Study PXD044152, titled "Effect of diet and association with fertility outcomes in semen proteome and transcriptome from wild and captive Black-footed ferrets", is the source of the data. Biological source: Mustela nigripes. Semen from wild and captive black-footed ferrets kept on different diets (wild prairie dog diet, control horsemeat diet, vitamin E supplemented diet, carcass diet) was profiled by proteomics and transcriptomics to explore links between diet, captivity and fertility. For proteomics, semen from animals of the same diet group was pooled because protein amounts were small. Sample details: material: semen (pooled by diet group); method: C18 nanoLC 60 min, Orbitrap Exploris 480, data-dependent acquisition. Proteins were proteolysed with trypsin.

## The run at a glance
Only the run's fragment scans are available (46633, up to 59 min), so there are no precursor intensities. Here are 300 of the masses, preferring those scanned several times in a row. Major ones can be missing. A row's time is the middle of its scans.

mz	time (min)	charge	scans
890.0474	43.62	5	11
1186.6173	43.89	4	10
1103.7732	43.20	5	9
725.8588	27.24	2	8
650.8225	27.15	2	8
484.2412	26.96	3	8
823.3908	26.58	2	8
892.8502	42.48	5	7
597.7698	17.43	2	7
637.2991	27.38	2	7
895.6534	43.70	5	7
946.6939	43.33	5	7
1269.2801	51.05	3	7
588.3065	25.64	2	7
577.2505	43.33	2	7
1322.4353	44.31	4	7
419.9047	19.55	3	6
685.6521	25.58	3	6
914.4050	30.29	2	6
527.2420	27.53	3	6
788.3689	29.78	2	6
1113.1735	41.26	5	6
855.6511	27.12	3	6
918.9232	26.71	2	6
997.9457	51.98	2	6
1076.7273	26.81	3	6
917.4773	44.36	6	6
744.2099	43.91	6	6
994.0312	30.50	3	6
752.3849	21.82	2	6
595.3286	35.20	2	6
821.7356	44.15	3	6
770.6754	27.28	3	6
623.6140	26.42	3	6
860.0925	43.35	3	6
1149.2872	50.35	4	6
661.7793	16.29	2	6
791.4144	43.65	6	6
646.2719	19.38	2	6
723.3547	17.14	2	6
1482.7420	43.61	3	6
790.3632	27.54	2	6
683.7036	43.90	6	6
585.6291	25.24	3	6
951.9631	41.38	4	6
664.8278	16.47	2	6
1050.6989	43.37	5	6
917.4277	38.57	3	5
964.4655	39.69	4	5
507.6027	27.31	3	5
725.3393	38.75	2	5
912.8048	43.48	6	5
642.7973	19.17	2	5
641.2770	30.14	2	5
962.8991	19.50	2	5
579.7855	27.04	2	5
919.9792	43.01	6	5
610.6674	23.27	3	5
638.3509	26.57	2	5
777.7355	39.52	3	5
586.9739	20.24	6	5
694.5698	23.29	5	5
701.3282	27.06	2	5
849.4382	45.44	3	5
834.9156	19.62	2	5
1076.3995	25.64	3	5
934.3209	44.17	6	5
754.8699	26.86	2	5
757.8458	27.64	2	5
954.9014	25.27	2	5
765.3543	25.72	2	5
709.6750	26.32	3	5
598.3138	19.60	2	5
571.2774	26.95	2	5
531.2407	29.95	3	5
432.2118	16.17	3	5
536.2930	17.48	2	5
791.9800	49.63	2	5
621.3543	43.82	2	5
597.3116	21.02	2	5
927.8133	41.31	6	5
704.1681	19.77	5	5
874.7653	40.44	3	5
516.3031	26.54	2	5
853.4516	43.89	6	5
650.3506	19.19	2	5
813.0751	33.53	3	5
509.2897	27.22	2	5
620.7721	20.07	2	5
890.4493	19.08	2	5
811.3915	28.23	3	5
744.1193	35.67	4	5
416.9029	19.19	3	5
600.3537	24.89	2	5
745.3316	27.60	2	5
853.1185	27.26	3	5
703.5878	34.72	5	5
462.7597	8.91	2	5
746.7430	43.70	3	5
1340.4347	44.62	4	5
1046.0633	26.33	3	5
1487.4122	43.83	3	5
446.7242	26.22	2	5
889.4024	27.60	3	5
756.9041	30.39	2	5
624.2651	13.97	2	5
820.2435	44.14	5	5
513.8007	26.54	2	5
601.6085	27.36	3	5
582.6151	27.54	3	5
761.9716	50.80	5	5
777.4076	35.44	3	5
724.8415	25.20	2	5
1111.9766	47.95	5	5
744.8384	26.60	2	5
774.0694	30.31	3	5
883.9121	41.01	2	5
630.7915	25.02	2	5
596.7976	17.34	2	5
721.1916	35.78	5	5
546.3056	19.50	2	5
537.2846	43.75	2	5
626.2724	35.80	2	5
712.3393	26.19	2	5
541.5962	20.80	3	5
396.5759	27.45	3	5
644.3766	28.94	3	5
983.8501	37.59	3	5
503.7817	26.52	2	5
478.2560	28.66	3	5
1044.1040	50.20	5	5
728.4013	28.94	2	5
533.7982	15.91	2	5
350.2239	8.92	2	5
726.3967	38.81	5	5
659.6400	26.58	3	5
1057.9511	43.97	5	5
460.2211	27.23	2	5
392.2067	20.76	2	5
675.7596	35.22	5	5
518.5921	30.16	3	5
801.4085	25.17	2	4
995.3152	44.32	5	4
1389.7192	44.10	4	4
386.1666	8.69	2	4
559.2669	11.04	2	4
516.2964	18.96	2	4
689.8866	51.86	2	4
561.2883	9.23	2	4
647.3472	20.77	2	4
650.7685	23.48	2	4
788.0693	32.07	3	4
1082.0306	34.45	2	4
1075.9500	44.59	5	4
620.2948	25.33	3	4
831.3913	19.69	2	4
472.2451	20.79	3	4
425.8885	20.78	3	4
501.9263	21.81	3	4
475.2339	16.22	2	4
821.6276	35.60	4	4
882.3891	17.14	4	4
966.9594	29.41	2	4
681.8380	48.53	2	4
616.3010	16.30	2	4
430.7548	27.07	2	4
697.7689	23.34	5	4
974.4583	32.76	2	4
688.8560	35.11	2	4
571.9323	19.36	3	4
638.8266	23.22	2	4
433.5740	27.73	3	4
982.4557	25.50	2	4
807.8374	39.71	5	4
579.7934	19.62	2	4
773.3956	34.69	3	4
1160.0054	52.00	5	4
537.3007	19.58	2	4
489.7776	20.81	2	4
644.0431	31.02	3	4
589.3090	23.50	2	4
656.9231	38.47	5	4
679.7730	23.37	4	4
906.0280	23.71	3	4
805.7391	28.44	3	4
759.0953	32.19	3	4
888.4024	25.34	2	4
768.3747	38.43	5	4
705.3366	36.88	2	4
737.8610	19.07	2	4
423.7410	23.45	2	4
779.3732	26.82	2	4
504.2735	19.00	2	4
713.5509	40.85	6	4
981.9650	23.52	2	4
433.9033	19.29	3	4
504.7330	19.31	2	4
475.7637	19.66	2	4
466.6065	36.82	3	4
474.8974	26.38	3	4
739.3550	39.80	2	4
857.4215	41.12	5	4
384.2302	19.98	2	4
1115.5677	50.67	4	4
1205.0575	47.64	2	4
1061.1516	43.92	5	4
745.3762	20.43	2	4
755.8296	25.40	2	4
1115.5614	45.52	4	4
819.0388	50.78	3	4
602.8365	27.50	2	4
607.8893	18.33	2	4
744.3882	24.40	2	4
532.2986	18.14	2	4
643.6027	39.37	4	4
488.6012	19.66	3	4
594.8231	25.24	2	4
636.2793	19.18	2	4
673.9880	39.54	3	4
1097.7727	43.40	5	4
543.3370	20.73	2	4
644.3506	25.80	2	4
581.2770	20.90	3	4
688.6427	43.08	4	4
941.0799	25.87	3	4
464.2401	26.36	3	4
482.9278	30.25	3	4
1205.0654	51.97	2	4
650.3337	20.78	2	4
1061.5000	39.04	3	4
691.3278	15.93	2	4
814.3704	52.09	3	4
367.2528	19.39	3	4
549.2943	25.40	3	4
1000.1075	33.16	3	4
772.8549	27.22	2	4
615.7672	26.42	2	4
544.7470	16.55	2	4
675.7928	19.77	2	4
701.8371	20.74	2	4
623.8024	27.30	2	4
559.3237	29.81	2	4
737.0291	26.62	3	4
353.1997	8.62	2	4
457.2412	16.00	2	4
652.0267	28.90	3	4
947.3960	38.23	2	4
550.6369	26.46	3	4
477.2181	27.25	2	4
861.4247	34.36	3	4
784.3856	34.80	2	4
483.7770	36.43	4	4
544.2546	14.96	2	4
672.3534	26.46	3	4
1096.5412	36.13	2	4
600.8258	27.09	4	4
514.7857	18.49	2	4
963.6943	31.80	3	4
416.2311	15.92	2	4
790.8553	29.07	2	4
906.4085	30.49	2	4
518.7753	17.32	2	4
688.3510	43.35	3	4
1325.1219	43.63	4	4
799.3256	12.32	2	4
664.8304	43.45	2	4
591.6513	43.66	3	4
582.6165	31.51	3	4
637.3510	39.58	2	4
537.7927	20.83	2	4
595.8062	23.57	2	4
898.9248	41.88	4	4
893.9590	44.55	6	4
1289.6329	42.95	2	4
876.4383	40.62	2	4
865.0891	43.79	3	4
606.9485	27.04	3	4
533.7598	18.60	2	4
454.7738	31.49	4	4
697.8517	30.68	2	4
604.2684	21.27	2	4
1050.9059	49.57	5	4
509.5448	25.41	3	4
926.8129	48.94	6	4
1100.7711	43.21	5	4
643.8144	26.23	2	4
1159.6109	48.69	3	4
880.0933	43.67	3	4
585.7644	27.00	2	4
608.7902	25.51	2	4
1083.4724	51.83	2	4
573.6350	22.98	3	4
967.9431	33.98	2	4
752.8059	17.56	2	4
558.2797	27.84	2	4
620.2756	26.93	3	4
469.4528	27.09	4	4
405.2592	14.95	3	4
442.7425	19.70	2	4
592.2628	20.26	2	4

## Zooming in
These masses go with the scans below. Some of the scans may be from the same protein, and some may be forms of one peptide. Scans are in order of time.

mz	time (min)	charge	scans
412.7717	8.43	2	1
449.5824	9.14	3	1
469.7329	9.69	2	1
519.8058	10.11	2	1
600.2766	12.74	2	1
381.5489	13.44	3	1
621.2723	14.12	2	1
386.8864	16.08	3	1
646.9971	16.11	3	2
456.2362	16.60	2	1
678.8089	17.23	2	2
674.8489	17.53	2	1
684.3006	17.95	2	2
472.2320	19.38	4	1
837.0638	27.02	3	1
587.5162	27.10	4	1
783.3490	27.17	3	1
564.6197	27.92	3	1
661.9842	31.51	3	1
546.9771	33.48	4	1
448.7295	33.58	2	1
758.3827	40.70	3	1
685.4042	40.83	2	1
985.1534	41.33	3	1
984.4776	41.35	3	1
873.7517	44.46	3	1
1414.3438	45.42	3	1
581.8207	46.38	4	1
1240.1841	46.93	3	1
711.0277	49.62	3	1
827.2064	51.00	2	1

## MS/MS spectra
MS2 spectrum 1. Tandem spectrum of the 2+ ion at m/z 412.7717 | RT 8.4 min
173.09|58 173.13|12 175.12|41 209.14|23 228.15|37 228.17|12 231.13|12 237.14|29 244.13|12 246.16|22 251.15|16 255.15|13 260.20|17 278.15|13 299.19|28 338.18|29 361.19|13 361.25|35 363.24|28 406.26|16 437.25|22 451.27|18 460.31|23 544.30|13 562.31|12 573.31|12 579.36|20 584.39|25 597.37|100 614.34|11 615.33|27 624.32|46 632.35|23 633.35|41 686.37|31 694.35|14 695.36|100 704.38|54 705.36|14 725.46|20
Fragment annotation:
| m/z | ion |
|---|---|
| 260.20 | y2 |
| 361.25 | y3 |
| 460.31 | y4 |
| 597.37 | y5 |
| 299.19 | y5 2+ |
| 725.46 | y6 |
| 363.24 | y6 2+ |
| 228.17 | b2 |
| 579.36 | y5-H2O |
| 338.18 | internal HVT |
| 451.27 | internal HVTL |
ID: VKHVTLK
Confidence: 0.80
Alternative assignments: other 0.20
Protein: Beta-2-microglobulin (B2M, M3YHD7, Mustela putorius), if the peptide is right

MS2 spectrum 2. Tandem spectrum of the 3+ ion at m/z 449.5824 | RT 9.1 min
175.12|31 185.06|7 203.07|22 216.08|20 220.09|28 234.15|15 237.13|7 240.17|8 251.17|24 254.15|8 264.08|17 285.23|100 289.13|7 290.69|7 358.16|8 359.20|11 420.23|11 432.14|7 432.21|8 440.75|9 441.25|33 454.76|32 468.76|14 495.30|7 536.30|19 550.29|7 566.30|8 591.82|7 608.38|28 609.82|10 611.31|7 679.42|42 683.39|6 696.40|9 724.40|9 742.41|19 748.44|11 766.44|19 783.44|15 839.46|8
Fragment annotation: -
ID: no confident match

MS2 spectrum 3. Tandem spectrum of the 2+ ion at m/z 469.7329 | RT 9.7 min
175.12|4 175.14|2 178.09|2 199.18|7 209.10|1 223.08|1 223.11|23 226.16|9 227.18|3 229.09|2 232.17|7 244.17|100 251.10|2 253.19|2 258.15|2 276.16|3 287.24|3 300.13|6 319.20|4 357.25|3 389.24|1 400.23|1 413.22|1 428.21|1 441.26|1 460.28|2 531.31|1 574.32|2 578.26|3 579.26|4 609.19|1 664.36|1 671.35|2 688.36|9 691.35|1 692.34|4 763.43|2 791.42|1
Fragment annotation:
| m/z | ion |
|---|---|
| 276.16 | y2 |
| 389.24 | y3 |
| 460.28 | y4 |
| 574.32 | y5 |
| 688.36 | y6 |
| 251.10 | b2 |
| 258.15 | y2-H2O |
| 671.35 | y6-NH3 |
| 223.11 | a2 |
| 300.13 | internal NNA |
| 413.22 | internal NNAL |
| 428.21 | internal NALE |
ID: SYNNALEK
Confidence: 0.99
Protein: Polycystin-2-like protein 2 (PKD2L2, A0A8U0SS07, Mustela putorius)

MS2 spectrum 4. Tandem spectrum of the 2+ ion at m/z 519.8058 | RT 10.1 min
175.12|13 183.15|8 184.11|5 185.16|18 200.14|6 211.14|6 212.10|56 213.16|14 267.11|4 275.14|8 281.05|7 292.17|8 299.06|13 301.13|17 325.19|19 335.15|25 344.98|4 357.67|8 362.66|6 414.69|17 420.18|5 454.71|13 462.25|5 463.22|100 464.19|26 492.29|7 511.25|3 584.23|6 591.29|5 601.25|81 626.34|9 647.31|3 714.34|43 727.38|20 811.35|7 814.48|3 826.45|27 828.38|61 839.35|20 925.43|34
Fragment annotation:
| m/z | ion |
|---|---|
| 175.12 | y1 |
| 626.34 | y5 |
| 727.38 | y6 |
| 826.45 | y7 |
| 213.16 | b2 |
| 185.16 | a2 |
ID: LVVTSVQHR
Confidence: 0.90
Protein: Alpha-2-antiplasmin (SERPINF2, M3YNY6, Mustela putorius)
Likely co-fragmented peptide: IPNIHEC[+57.0215]R, charge 2, m/z 519.76; its peaks: b2 211.14, b3 325.19, y2 335.15, y3 464.19, y4 601.25, y5 714.34, y6 828.38, y7 925.43

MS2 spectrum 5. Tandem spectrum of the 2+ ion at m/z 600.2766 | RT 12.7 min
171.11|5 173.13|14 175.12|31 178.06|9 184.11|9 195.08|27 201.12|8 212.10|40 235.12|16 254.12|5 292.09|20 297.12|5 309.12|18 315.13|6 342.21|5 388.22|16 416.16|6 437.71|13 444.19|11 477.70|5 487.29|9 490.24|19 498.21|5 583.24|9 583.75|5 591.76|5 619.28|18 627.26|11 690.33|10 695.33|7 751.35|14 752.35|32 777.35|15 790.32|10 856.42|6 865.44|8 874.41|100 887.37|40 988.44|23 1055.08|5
Fragment annotation:
| m/z | ion |
|---|---|
| 175.12 | y1 |
| 490.24 | y3 |
| 619.28 | y4 |
| 690.33 | y5 |
| 777.35 | y6 |
| 874.41 | y7 |
| 437.71 | y7 2+ |
| 988.44 | y8 |
| 212.10 | b2 |
| 195.08 | b2-NH3 |
| 309.12 | b3-NH3 |
| 184.11 | a2 |
| 591.76 | p-NH3 2+ |
ID: NPNPSAEWER
Confidence: 0.99
Protein: Alpha-2-antiplasmin (SERPINF2, M3YNY6, Mustela putorius)

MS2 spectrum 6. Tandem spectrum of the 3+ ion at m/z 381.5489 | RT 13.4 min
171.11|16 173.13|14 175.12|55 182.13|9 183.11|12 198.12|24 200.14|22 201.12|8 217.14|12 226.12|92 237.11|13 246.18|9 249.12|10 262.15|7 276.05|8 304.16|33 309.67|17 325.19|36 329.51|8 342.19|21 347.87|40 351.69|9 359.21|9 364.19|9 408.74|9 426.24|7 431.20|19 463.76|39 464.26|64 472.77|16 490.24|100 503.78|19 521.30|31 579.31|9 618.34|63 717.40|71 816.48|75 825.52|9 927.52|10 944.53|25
Fragment annotation:
| m/z | ion |
|---|---|
| 175.12 | y1 |
| 304.16 | y2 |
| 490.24 | y3 |
| 618.34 | y4 |
| 309.67 | y4 2+ |
| 717.40 | y5 |
| 359.21 | y5 2+ |
| 816.48 | y6 |
| 408.74 | y6 2+ |
| 944.53 | y7 |
| 472.77 | y7 2+ |
| 521.30 | y8 2+ |
| 347.87 | y8 3+ |
| 237.11 | y3-NH3 2+ |
| 463.76 | y7-H2O 2+ |
| 464.26 | y7-NH3 2+ |
| 171.11 | a2 |
| 198.12 | internal PQ-CO |
| 226.12 | internal PQ |
| 325.19 | internal PQV |
ID: TPQVVKWER
Confidence: 0.99
Protein: Beta-2-microglobulin (B2M, M3YHD7, Mustela putorius)

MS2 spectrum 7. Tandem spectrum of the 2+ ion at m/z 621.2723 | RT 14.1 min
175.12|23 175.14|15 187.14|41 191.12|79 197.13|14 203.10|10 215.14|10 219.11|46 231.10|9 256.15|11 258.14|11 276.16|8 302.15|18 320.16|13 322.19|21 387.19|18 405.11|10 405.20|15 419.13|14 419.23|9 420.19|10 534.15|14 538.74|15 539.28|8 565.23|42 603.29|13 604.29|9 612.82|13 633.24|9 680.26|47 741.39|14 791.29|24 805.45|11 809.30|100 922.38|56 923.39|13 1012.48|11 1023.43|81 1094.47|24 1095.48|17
Fragment annotation:
| m/z | ion |
|---|---|
| 276.16 | y2 |
| 405.20 | y3 |
| 565.23 | y4 |
| 680.26 | y5 |
| 809.30 | y6 |
| 922.38 | y7 |
| 1023.43 | y8 |
| 1094.47 | y9 |
| 219.11 | b2 |
| 320.16 | b3 |
| 258.14 | y2-H2O |
| 387.19 | y3-H2O |
| 791.29 | y6-H2O |
| 538.74 | y9-H2O 2+ |
| 302.15 | b3-H2O |
| 191.12 | a2 |
| 187.14 | internal TL-CO |
| 197.13 | internal TL-H2O |
| 215.14 | internal TL |
| 405.11 | internal EDC[+57.0215] |
| 419.13 | internal C[+57.0215]EE |
| 534.15 | internal EDC[+57.0215]E |
ID: FATLEDC[+57.0215]EEK
Confidence: 0.99
Protein: Tissue factor pathway inhibitor (TFPI, A0A8U0N1X8, Mustela putorius)

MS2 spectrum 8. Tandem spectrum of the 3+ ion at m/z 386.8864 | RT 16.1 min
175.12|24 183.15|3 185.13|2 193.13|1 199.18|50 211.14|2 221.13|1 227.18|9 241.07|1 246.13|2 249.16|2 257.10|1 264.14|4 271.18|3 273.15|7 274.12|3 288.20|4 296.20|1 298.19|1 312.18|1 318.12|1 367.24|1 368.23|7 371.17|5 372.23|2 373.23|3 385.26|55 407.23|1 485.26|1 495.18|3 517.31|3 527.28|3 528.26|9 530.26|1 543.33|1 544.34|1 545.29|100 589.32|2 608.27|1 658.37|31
Fragment annotation: -
ID: no reliable match

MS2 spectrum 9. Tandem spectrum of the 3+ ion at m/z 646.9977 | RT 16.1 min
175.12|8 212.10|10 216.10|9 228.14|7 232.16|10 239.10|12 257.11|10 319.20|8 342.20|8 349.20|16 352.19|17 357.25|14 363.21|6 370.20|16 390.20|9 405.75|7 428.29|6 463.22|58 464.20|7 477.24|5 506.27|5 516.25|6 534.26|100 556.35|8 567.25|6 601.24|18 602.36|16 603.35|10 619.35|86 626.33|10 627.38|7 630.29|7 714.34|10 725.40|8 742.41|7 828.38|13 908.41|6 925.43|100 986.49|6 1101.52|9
Fragment annotation:
| m/z | ion |
|---|---|
| 357.25 | y3 |
| 428.29 | y4 |
| 556.35 | y6 |
| 627.38 | y7 |
| 742.41 | y8 |
| 986.49 | y10 |
| 1101.52 | y11 |
| 626.33 | b5 |
| 725.40 | b6 |
| 363.21 | b6 2+ |
ID: RKPDEVLDDEDAGAAPLK
Confidence: 0.90
Protein: Basigin (BSG, A0A8U0SM30, Mustela putorius)

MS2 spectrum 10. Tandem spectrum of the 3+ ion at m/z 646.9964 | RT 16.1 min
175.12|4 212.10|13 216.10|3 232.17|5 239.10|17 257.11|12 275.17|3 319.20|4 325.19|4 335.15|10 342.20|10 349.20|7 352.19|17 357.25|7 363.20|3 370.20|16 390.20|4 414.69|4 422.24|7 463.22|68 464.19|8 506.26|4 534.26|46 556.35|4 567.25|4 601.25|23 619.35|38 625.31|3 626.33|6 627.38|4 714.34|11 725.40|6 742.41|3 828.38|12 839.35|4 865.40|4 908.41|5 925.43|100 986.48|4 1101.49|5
The same precursor as scan 9 and at about the same time. Recurring here: that scan's b5, b6, b6 2+, y3, y6, y7, y8 and y10.
Fragment annotation:
| m/z | ion |
|---|---|
| 357.25 | y3 |
| 556.35 | y6 |
| 627.38 | y7 |
| 742.41 | y8 |
| 986.48 | y10 |
| 626.33 | b5 |
| 725.40 | b6 |
| 363.20 | b6 2+ |
ID: RKPDEVLDDEDAGAAPLK
Confidence: 0.90
Protein: Basigin (BSG, A0A8U0SM30, Mustela putorius)

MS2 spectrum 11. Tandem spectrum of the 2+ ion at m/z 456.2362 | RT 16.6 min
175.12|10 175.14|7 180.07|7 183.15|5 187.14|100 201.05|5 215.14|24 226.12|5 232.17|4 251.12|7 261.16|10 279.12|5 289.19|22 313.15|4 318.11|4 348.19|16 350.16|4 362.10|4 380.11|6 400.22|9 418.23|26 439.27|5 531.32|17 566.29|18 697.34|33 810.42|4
Fragment annotation:
| m/z | ion |
|---|---|
| 261.16 | y2 |
| 348.19 | y3 |
| 566.29 | y5 |
| 697.34 | y6 |
| 810.42 | y7 |
| 215.14 | b2 |
| 187.14 | a2 |
| 251.12 | internal MF-CO |
| 279.12 | internal MF |
ID: TLMFASNK
Confidence: 0.99
Protein: Calicin (CCIN, M3Z4A1, Mustela putorius)

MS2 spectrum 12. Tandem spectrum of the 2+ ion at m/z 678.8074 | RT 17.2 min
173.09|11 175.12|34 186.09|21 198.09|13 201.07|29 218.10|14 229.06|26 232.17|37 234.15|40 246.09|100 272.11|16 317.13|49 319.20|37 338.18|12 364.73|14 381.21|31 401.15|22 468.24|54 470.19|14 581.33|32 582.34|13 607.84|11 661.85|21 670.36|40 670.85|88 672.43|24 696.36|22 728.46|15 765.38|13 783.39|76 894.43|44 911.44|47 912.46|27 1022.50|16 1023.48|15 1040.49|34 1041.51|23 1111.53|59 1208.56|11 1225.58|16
Fragment annotation:
| m/z | ion |
|---|---|
| 234.15 | y2 |
| 381.21 | y3 |
| 468.24 | y4 |
| 581.33 | y5 |
| 696.36 | y6 |
| 783.39 | y7 |
| 911.44 | y8 |
| 1040.49 | y9 |
| 1111.53 | y10 |
| 1225.58 | y11 |
| 246.09 | b2 |
| 317.13 | b3 |
| 765.38 | y7-H2O |
| 894.43 | y8-NH3 |
| 1022.50 | y9-H2O |
| 1023.48 | y9-NH3 |
| 1208.56 | y11-NH3 |
| 229.06 | b2-NH3 |
| 218.10 | a2 |
| 186.09 | internal NA |
ID: MNAEQSDLSFSK
Confidence: 0.99
Protein: Beta-2-microglobulin (B2M, M3YHD7, Mustela putorius)

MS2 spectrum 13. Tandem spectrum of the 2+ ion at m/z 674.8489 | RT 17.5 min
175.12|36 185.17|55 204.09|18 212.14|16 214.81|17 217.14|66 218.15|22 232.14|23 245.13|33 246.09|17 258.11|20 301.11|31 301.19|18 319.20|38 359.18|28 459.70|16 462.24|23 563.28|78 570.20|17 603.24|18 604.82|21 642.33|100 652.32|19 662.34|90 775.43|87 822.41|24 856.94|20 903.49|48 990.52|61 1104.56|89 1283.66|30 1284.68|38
Fragment annotation:
| m/z | ion |
|---|---|
| 175.12 | y1 |
| 232.14 | y2 |
| 462.24 | y4 |
| 563.28 | y5 |
| 662.34 | y6 |
| 775.43 | y7 |
| 903.49 | y8 |
| 990.52 | y9 |
| 1104.56 | y10 |
| 245.13 | b2 |
| 359.18 | b3 |
| 217.14 | a2 |
| 246.09 | internal MN |
ID: LMNSQLVTTEGR
Confidence: 0.99
Protein: Beta-galactoside alpha-2,6-sialyltransferase 1 (ST6GAL1, M3XW69, Mustela putorius)

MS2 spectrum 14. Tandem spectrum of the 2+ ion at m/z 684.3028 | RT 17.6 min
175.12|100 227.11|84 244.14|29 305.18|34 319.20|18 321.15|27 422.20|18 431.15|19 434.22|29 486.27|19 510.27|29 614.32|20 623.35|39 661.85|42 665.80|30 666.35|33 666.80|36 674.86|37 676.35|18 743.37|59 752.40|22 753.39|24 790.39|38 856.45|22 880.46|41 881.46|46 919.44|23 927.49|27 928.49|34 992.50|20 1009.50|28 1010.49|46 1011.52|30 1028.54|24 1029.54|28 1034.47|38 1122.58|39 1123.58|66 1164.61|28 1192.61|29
Fragment annotation:
| m/z | ion |
|---|---|
| 305.18 | y3 |
| 434.22 | y4 |
| 676.35 | y6 |
| 790.39 | y7 |
| 919.44 | y8 |
| 1034.47 | y9 |
| 431.15 | b4-H2O |
ID: EGFDENEIESAK
Confidence: 0.90
Protein: Polycystin-2-like protein 2 (PKD2L2, A0A8U0SS07, Mustela putorius)
Likely co-fragmented peptide: SRLEQEIATYR, charge 2, m/z 683.36; its peaks: y1 175.12, b2 244.14, b4 486.27, y4 510.27, b5 614.32, y5 623.35, b6 743.37, y6 752.40, b7 856.45, y7 880.46, b8 927.49, y8 1009.50, b9 1028.54, y9 1122.58

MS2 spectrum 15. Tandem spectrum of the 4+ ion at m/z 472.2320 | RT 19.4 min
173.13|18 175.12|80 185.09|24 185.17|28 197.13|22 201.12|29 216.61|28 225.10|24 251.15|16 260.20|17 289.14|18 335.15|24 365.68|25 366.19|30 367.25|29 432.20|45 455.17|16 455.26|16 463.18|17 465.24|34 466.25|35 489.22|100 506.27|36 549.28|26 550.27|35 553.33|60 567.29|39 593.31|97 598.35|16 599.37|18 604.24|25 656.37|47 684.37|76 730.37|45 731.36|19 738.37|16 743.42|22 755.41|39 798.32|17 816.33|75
Fragment annotation:
| m/z | ion |
|---|---|
| 175.12 | y1 |
| 335.15 | y2 |
| 432.20 | y3 |
| 216.61 | y3 2+ |
| 489.22 | y4 |
| 816.33 | y7 |
| 598.35 | b5 |
| 798.32 | y7-H2O |
ID: LLHSFC[+57.0215]ALKPDN[+0.9840]GPC[+57.0215]R
Confidence: 0.50
Alternative assignments: other 0.50
Protein: Tissue factor pathway inhibitor (TFPI, A0A8U0N1X8, Mustela putorius), if the peptide is right

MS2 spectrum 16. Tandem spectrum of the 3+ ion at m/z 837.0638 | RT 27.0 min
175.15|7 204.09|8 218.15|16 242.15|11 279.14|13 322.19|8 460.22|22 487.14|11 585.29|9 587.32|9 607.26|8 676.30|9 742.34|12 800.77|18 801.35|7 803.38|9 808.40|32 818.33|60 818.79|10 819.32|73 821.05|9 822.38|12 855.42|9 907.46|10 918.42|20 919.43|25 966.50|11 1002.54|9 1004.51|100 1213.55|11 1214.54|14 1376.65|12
Fragment annotation:
| m/z | ion |
|---|---|
| 322.19 | y2 |
| 808.40 | y6 |
| 907.46 | y7 |
| 1004.51 | y8 |
| 742.34 | b6 |
| 855.42 | b7 |
| 1213.55 | b10 |
| 607.26 | b10 2+ |
| 801.35 | b13 2+ |
ID: KYYSAEIQDDYQPVTQQEFR via the M+1 peak
Confidence: 0.90
Protein: Polycystin-2-like protein 2 (PKD2L2, A0A8U0SS07, Mustela putorius)

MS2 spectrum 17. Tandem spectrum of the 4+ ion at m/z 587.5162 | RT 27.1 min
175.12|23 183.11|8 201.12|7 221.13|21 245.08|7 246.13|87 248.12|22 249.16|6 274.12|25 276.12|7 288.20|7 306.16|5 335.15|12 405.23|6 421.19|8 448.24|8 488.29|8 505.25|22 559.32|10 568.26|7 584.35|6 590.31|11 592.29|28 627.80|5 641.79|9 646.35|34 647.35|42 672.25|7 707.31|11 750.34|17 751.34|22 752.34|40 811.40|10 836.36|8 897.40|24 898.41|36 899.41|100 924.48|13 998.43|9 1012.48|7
Fragment annotation:
| m/z | ion |
|---|---|
| 175.12 | y1 |
| 335.15 | y2 |
| 448.24 | y3 |
| 505.25 | y4 |
| 592.29 | y5 |
| 707.31 | y6 |
| 836.36 | y7 |
| 568.26 | b9 2+ |
| 641.79 | b10 2+ |
| 201.12 | a2 |
ID: LDKDKPDYC[+57.0215]FLDEDSGLC[+57.0215]R via the M+1 peak
Confidence: 0.99
Protein: Tissue factor pathway inhibitor (TFPI, A0A8U0N1X8, Mustela putorius)

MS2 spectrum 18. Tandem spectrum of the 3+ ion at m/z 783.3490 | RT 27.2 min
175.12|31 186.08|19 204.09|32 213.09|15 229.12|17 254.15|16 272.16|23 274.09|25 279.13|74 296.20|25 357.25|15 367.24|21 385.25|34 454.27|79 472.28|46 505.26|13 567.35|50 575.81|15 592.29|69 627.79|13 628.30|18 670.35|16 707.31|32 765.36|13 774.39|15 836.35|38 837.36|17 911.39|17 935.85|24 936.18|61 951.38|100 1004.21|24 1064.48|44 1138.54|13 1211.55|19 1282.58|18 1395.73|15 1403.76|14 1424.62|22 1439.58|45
Fragment annotation:
| m/z | ion |
|---|---|
| 175.12 | y1 |
| 505.26 | y4 |
| 592.29 | y5 |
| 707.31 | y6 |
| 836.35 | y7 |
| 951.38 | y8 |
| 1064.48 | y9 |
| 1211.55 | y10 |
| 229.12 | b2 |
| 1282.58 | b10 |
ID: LDKDKPDYC[+57.0215]FLDEDSGLC[+57.0215]R via the M+2 peak
Confidence: 0.99
Protein: Tissue factor pathway inhibitor (TFPI, A0A8U0N1X8, Mustela putorius)

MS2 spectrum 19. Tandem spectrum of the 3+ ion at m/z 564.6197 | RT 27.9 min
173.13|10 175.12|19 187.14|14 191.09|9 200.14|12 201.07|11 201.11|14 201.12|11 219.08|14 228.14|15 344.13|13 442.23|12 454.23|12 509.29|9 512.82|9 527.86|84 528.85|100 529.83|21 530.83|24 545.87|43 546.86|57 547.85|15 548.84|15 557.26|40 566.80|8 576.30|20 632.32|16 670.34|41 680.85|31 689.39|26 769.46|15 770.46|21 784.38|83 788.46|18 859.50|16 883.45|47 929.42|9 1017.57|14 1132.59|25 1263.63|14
Fragment annotation:
| m/z | ion |
|---|---|
| 175.12 | y1 |
| 576.30 | y5 |
| 689.39 | y6 |
| 788.46 | y7 |
| 859.50 | y8 |
| 1017.57 | y10 |
| 509.29 | y10 2+ |
| 1132.59 | y11 |
| 566.80 | y11 2+ |
| 1263.63 | y12 |
| 632.32 | y12 2+ |
| 680.85 | y13 2+ |
| 454.23 | y13 3+ |
| 219.08 | b2 |
| 201.07 | b2-H2O |
| 191.09 | a2 |
| 344.13 | internal PMD |
ID: MSIPMDGTAVITKGDR
Confidence: 0.99
Protein: Calicin (CCIN, M3Z4A1, Mustela putorius)

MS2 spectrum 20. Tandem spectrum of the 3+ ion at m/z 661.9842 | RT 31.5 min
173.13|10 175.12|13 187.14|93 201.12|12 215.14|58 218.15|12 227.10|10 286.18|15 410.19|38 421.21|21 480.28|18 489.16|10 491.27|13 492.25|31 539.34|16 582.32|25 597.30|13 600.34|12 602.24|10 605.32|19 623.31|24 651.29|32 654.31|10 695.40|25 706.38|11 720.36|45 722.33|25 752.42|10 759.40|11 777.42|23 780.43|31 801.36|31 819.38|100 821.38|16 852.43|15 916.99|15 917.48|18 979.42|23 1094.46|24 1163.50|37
Fragment annotation:
| m/z | ion |
|---|---|
| 218.15 | y2 |
| 491.27 | y4 |
| 651.29 | y5 |
| 722.33 | y6 |
| 819.38 | y7 |
| 410.19 | y7 2+ |
| 979.42 | y8 |
| 1094.46 | y9 |
| 801.36 | y14 2+ |
| 215.14 | b2 |
| 286.18 | b3 |
| 480.28 | b5 |
| 706.38 | b7 |
| 777.42 | b8 |
| 201.12 | y2-NH3 |
| 759.40 | b8-H2O |
| 187.14 | a2 |
| 227.10 | internal PE |
| 421.21 | internal PPPE |
| 489.16 | internal C[+57.0215]PAC[+57.0215] |
| 492.25 | internal PPPEA |
| 602.24 | internal PAC[+57.0215]C[+57.0215]L |
| 623.31 | internal PPEALD |
ID: TLAPPPEALDC[+57.0215]PAC[+57.0215]C[+57.0215]LAK
Confidence: 0.99
Protein: Calicin (CCIN, M3Z4A1, Mustela putorius)

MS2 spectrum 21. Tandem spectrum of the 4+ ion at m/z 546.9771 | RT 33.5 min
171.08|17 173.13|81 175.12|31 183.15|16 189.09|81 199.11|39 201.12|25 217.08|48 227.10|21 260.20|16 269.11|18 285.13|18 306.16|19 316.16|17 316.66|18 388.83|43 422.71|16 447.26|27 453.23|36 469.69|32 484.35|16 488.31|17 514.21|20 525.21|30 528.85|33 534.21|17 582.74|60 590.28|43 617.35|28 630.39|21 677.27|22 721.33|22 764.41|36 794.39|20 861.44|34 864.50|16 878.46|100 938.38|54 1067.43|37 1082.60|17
Fragment annotation:
| m/z | ion |
|---|---|
| 175.12 | y1 |
| 306.16 | y2 |
| 453.23 | y3 |
| 590.28 | y4 |
| 721.33 | y5 |
| 938.38 | y7 |
| 469.69 | y7 2+ |
| 1067.43 | y8 |
| 534.21 | y8 2+ |
| 582.74 | y9 2+ |
| 388.83 | y9 3+ |
| 514.21 | b4 |
| 677.27 | b5 |
| 525.21 | y8-H2O 2+ |
ID: DNFHYWASPEGC[+57.0215]MHFMR
Confidence: 0.99
Protein: Calicin (CCIN, M3Z4A1, Mustela putorius)
Likely co-fragmented peptide: SENFEDLLK, charge 2, m/z 547.77; its peaks: b2 217.08, y2 260.20, y4 488.31, y5 617.35, y6 764.41, y7 878.46

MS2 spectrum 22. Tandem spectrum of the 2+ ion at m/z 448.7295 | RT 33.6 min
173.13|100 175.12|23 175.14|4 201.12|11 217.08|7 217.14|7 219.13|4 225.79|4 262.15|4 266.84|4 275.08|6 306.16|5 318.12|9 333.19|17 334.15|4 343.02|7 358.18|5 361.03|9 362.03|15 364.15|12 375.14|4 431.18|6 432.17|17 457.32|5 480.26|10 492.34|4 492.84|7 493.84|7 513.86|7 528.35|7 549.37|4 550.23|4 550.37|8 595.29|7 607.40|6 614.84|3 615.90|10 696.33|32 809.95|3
Fragment annotation:
| m/z | ion |
|---|---|
| 333.19 | y2 |
| 480.26 | y3 |
| 595.29 | y4 |
| 696.33 | y5 |
| 201.12 | b2 |
| 173.13 | a2 |
| 217.08 | internal TD |
| 364.15 | internal TDF |
| 550.23 | internal TDFW |
ID: SITDFWK
Confidence: 0.90
Protein: Polycystin-2-like protein 2 (PKD2L2, A0A8U0SS07, Mustela putorius)

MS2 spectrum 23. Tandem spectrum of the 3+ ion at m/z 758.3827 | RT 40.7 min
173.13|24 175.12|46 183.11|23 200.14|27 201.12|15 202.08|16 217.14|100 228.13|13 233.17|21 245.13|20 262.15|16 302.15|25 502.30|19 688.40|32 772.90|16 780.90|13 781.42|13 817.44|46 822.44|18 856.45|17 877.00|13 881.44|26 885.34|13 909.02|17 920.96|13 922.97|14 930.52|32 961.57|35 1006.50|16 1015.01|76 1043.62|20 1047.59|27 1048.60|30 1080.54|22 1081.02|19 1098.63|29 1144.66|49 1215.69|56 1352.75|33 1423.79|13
Fragment annotation:
| m/z | ion |
|---|---|
| 175.12 | y1 |
| 502.30 | y4 |
| 688.40 | y6 |
| 817.44 | y7 |
| 930.52 | y8 |
| 1043.62 | y9 |
| 1144.66 | y10 |
| 1215.69 | y11 |
| 1352.75 | y12 |
| 1423.79 | y13 |
| 856.45 | y16 2+ |
| 920.96 | y17 2+ |
| 1015.01 | y19 2+ |
| 1080.54 | y20 2+ |
| 245.13 | b2 |
| 302.15 | b3 |
| 1006.50 | y19-NH3 2+ |
| 217.14 | a2 |
| 202.08 | internal NS |
ID: LMGMENSSAHATLIESVLVDR
Confidence: 0.99
Protein: Calicin (CCIN, M3Z4A1, Mustela putorius)

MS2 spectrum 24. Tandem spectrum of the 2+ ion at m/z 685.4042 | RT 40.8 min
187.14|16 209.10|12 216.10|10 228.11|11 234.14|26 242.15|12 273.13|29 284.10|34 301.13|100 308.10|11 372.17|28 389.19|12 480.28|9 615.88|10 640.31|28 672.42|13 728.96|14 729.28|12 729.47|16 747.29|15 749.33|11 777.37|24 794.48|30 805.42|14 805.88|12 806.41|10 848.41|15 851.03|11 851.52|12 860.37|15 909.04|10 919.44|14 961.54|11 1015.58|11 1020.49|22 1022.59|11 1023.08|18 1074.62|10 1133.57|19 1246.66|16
Fragment annotation:
| m/z | ion |
|---|---|
| 1015.58 | y10 |
| 242.15 | b3 |
ID: GALLDSVVILGGQK
Confidence: 0.55
Alternative assignments: other 0.45
Protein: Calicin (CCIN, M3Z4A1, Mustela putorius), if the peptide is right

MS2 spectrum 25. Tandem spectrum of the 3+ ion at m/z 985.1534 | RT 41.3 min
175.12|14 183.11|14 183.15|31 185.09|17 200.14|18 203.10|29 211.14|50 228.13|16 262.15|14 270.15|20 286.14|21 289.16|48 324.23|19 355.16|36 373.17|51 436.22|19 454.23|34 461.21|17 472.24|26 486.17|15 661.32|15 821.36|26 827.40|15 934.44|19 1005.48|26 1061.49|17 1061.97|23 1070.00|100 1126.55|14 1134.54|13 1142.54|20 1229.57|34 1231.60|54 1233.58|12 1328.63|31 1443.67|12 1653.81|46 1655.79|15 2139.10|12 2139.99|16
Fragment annotation:
| m/z | ion |
|---|---|
| 175.12 | y1 |
| 289.16 | y2 |
| 461.21 | y4 |
| 661.32 | y6 |
| 821.36 | y7 |
| 934.44 | y8 |
| 1005.48 | y9 |
| 1142.54 | y10 |
| 1229.57 | y11 |
| 1328.63 | y12 |
| 1443.67 | y13 |
| 1653.81 | y15 |
| 827.40 | y15 2+ |
| 1070.00 | y19 2+ |
| 1126.55 | y20 2+ |
| 1231.60 | y22 2+ |
| 203.10 | b2 |
| 1061.49 | y19-NH3 2+ |
| 185.09 | b2-H2O |
| 286.14 | b3-H2O |
| 373.17 | b4-H2O |
| 472.24 | b5-H2O |
| 183.15 | internal PL-CO |
| 211.14 | internal PL |
| 324.23 | internal PLL |
ID: TTTSVPLLPNNC[+57.0215]PLDVSHAIC[+57.0215]SIGDNR via the M+2 peak
Confidence: 0.99
Protein: Calicin (CCIN, M3Z4A1, Mustela putorius)

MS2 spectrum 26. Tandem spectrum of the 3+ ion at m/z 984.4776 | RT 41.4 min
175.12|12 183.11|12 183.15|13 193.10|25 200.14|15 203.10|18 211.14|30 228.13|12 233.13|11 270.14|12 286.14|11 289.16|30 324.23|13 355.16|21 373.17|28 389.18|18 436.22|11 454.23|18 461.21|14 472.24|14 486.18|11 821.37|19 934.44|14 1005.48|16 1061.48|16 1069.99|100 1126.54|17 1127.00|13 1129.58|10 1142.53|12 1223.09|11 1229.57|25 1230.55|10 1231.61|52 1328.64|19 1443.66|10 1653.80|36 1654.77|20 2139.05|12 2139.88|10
Fragment annotation:
| m/z | ion |
|---|---|
| 175.12 | y1 |
| 289.16 | y2 |
| 461.21 | y4 |
| 821.37 | y7 |
| 934.44 | y8 |
| 1005.48 | y9 |
| 1142.53 | y10 |
| 1229.57 | y11 |
| 1328.64 | y12 |
| 1443.66 | y13 |
| 1653.80 | y15 |
| 1069.99 | y19 2+ |
| 1126.54 | y20 2+ |
| 1231.61 | y22 2+ |
| 203.10 | b2 |
| 1061.48 | y19-NH3 2+ |
| 1223.09 | y22-NH3 2+ |
| 286.14 | b3-H2O |
| 373.17 | b4-H2O |
| 472.24 | b5-H2O |
| 183.15 | internal PL-CO |
| 211.14 | internal PL |
| 324.23 | internal PLL |
| 486.18 | internal PNNC[+57.0215] |
ID: TTTSVPLLPNNC[+57.0215]PLDVSHAIC[+57.0215]SIGDNR
Confidence: 0.90
Protein: Calicin (CCIN, M3Z4A1, Mustela putorius)

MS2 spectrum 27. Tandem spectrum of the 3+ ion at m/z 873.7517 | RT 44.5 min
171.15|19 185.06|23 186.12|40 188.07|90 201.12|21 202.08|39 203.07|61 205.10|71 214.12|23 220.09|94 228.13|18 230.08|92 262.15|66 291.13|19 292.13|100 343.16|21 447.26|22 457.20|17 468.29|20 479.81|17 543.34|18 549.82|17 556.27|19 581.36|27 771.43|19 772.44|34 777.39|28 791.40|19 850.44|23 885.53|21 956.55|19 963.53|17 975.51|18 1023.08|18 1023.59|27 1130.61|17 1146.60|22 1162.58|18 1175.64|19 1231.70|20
Fragment annotation: -
ID: no confident match

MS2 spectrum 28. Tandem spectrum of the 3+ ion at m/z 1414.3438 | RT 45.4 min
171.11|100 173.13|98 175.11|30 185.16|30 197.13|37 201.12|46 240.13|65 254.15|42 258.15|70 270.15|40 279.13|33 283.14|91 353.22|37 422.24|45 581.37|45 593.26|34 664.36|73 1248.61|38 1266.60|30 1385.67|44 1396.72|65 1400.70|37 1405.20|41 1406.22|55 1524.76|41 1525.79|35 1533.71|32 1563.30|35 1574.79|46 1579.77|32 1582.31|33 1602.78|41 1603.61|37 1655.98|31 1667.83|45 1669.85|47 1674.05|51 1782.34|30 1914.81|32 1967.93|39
Fragment annotation: -
ID: no peptide assigned

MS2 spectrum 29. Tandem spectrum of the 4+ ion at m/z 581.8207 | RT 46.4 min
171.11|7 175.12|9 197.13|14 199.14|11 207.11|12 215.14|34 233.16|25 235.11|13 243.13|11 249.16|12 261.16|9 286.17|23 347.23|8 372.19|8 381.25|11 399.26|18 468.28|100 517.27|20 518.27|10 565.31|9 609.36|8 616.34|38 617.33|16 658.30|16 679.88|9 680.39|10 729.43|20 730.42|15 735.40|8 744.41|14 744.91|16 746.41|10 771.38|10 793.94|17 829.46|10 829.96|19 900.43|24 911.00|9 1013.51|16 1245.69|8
Fragment annotation:
| m/z | ion |
|---|---|
| 347.23 | y3 |
| 609.36 | y5 |
| 746.41 | y6 |
| 1245.69 | y10 |
| 679.88 | y11 2+ |
| 744.41 | y12 2+ |
| 793.94 | y13 2+ |
| 829.46 | y14 2+ |
| 911.00 | y15 2+ |
| 243.13 | b2 |
| 735.40 | y12-H2O 2+ |
| 372.19 | b3-H2O |
| 215.14 | a2 |
| 680.39 | y11 2+ 13C |
| 744.91 | y12 2+ 13C |
| 829.96 | y14 2+ 13C |
ID: ELFLYAVELEKELHYVSLK via the M+1 peak
Confidence: 0.99
Protein: Polycystin-2-like protein 2 (PKD2L2, A0A8U0SS07, Mustela putorius)

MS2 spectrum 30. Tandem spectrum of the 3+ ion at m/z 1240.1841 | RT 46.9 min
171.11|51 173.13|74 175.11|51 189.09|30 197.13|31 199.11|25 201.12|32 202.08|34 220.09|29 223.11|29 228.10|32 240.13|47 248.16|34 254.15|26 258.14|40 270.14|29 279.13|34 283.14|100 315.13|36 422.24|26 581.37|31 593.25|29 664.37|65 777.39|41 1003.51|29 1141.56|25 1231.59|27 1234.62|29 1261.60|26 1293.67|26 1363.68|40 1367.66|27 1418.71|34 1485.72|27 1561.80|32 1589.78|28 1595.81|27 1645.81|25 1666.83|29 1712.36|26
Fragment annotation: -
ID: not identified

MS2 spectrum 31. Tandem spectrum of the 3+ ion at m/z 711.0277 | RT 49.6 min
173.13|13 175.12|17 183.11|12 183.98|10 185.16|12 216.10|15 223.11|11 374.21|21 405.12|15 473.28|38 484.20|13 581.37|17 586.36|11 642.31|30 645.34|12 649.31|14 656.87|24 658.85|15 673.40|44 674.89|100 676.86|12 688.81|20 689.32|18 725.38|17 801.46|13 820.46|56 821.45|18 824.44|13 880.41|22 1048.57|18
Fragment annotation:
| m/z | ion |
|---|---|
| 175.12 | y1 |
| 374.21 | y3 |
| 473.28 | y4 |
| 586.36 | y5 |
| 673.40 | y6 |
| 820.46 | y7 |
| 1048.57 | y9 |
ID: LAQAM[+15.9949]MAFTTDLFSLVAQR via the M+1 peak
Confidence: 0.45
Alternative assignments: LAQAMM[+15.9949]AFTTDLFSLVAQR via the M+1 peak 0.45
These differ only in where the modification sits.
Protein: Alpha-2-antiplasmin (SERPINF2, M3YNY6, Mustela putorius)

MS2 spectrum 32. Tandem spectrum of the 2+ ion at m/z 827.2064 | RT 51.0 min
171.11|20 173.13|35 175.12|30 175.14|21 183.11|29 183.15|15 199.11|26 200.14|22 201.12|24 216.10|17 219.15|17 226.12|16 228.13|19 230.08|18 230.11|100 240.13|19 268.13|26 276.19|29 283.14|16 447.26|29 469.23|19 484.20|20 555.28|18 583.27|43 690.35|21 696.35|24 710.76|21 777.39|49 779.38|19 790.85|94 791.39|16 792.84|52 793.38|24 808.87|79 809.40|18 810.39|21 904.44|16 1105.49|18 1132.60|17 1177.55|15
Fragment annotation: -
ID: no peptide assigned

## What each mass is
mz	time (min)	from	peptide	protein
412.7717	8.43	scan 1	VKHVTLK (uncertain)	B2M, if the peptide is right
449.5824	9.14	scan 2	unlabelled	-
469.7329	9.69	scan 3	SYNNALEK	PKD2L2
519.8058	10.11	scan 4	LVVTSVQHR	SERPINF2
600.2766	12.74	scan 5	NPNPSAEWER	SERPINF2
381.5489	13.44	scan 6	TPQVVKWER	B2M
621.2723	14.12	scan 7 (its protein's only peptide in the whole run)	FATLEDC[+57.0215]EEK	TFPI (rests on one peptide)
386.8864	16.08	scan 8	unlabelled	-
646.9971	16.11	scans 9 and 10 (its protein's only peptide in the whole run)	RKPDEVLDDEDAGAAPLK	BSG (rests on one peptide)
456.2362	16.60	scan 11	TLMFASNK	CCIN
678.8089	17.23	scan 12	MNAEQSDLSFSK	B2M
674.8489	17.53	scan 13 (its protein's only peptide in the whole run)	LMNSQLVTTEGR	ST6GAL1 (rests on one peptide)
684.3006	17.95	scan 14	EGFDENEIESAK	PKD2L2
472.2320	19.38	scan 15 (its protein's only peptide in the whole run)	LLHSFC[+57.0215]ALKPDN[+0.9840]GPC[+57.0215]R (uncertain)	TFPI, if the peptide is right (rests on one peptide)
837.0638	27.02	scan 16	KYYSAEIQDDYQPVTQQEFR via the M+1 peak	PKD2L2
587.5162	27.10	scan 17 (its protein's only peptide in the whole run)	LDKDKPDYC[+57.0215]FLDEDSGLC[+57.0215]R via the M+1 peak	TFPI (rests on one peptide)
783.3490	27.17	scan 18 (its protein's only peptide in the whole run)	LDKDKPDYC[+57.0215]FLDEDSGLC[+57.0215]R via the M+2 peak	TFPI (rests on one peptide)
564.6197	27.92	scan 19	MSIPMDGTAVITKGDR	CCIN
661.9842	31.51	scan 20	TLAPPPEALDC[+57.0215]PAC[+57.0215]C[+57.0215]LAK	CCIN
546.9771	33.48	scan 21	DNFHYWASPEGC[+57.0215]MHFMR	CCIN
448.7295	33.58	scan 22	SITDFWK	PKD2L2
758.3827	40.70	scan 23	LMGMENSSAHATLIESVLVDR	CCIN
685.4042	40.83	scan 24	GALLDSVVILGGQK (uncertain)	CCIN, if the peptide is right
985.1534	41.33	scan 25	TTTSVPLLPNNC[+57.0215]PLDVSHAIC[+57.0215]SIGDNR via the M+2 peak	CCIN
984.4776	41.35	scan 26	TTTSVPLLPNNC[+57.0215]PLDVSHAIC[+57.0215]SIGDNR	CCIN
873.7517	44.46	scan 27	unlabelled	-
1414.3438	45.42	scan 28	unlabelled	-
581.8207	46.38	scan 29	ELFLYAVELEKELHYVSLK via the M+1 peak	PKD2L2
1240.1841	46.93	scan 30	unlabelled	-
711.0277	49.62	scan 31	LAQAM[+15.9949]MAFTTDLFSLVAQR via the M+1 peak (site uncertain)	SERPINF2
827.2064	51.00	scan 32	unlabelled	-

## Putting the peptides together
- Scans 3, 14, 16, 22 and 29: 5 peptides of Polycystin-2-like protein 2 (PKD2L2, A0A8U0SS07, Mustela putorius). These scans cover residues 83-89, 518-525, 552-563 and 575-613 of its 626 residues.
- Scans 4, 5 and 31: 3 peptides of Alpha-2-antiplasmin (SERPINF2, M3YNY6, Mustela putorius). These scans cover residues 82-100, 373-381 and 435-444 of its 491 residues.
- Scans 6 and 12: 2 peptides of Beta-2-microglobulin (B2M, M3YHD7, Mustela putorius). These scans cover residues 76-87 and 118-126 of its 128 residues. Scan 1 may belong here too.
- Scans 7, 17 and 18: 2 peptides of Tissue factor pathway inhibitor (TFPI, A0A8U0N1X8, Mustela putorius). These scans cover residues 93-102 and 116-134 of its 333 residues. Scan 15 may belong here too.
- Scans 11, 19, 20, 21, 23, 25 and 26: 6 peptides of Calicin (CCIN, M3Z4A1, Mustela putorius). These scans cover residues 158-174, 232-260, 409-424, 500-526 and 562-579 of its 588 residues. Scan 24 may belong here too.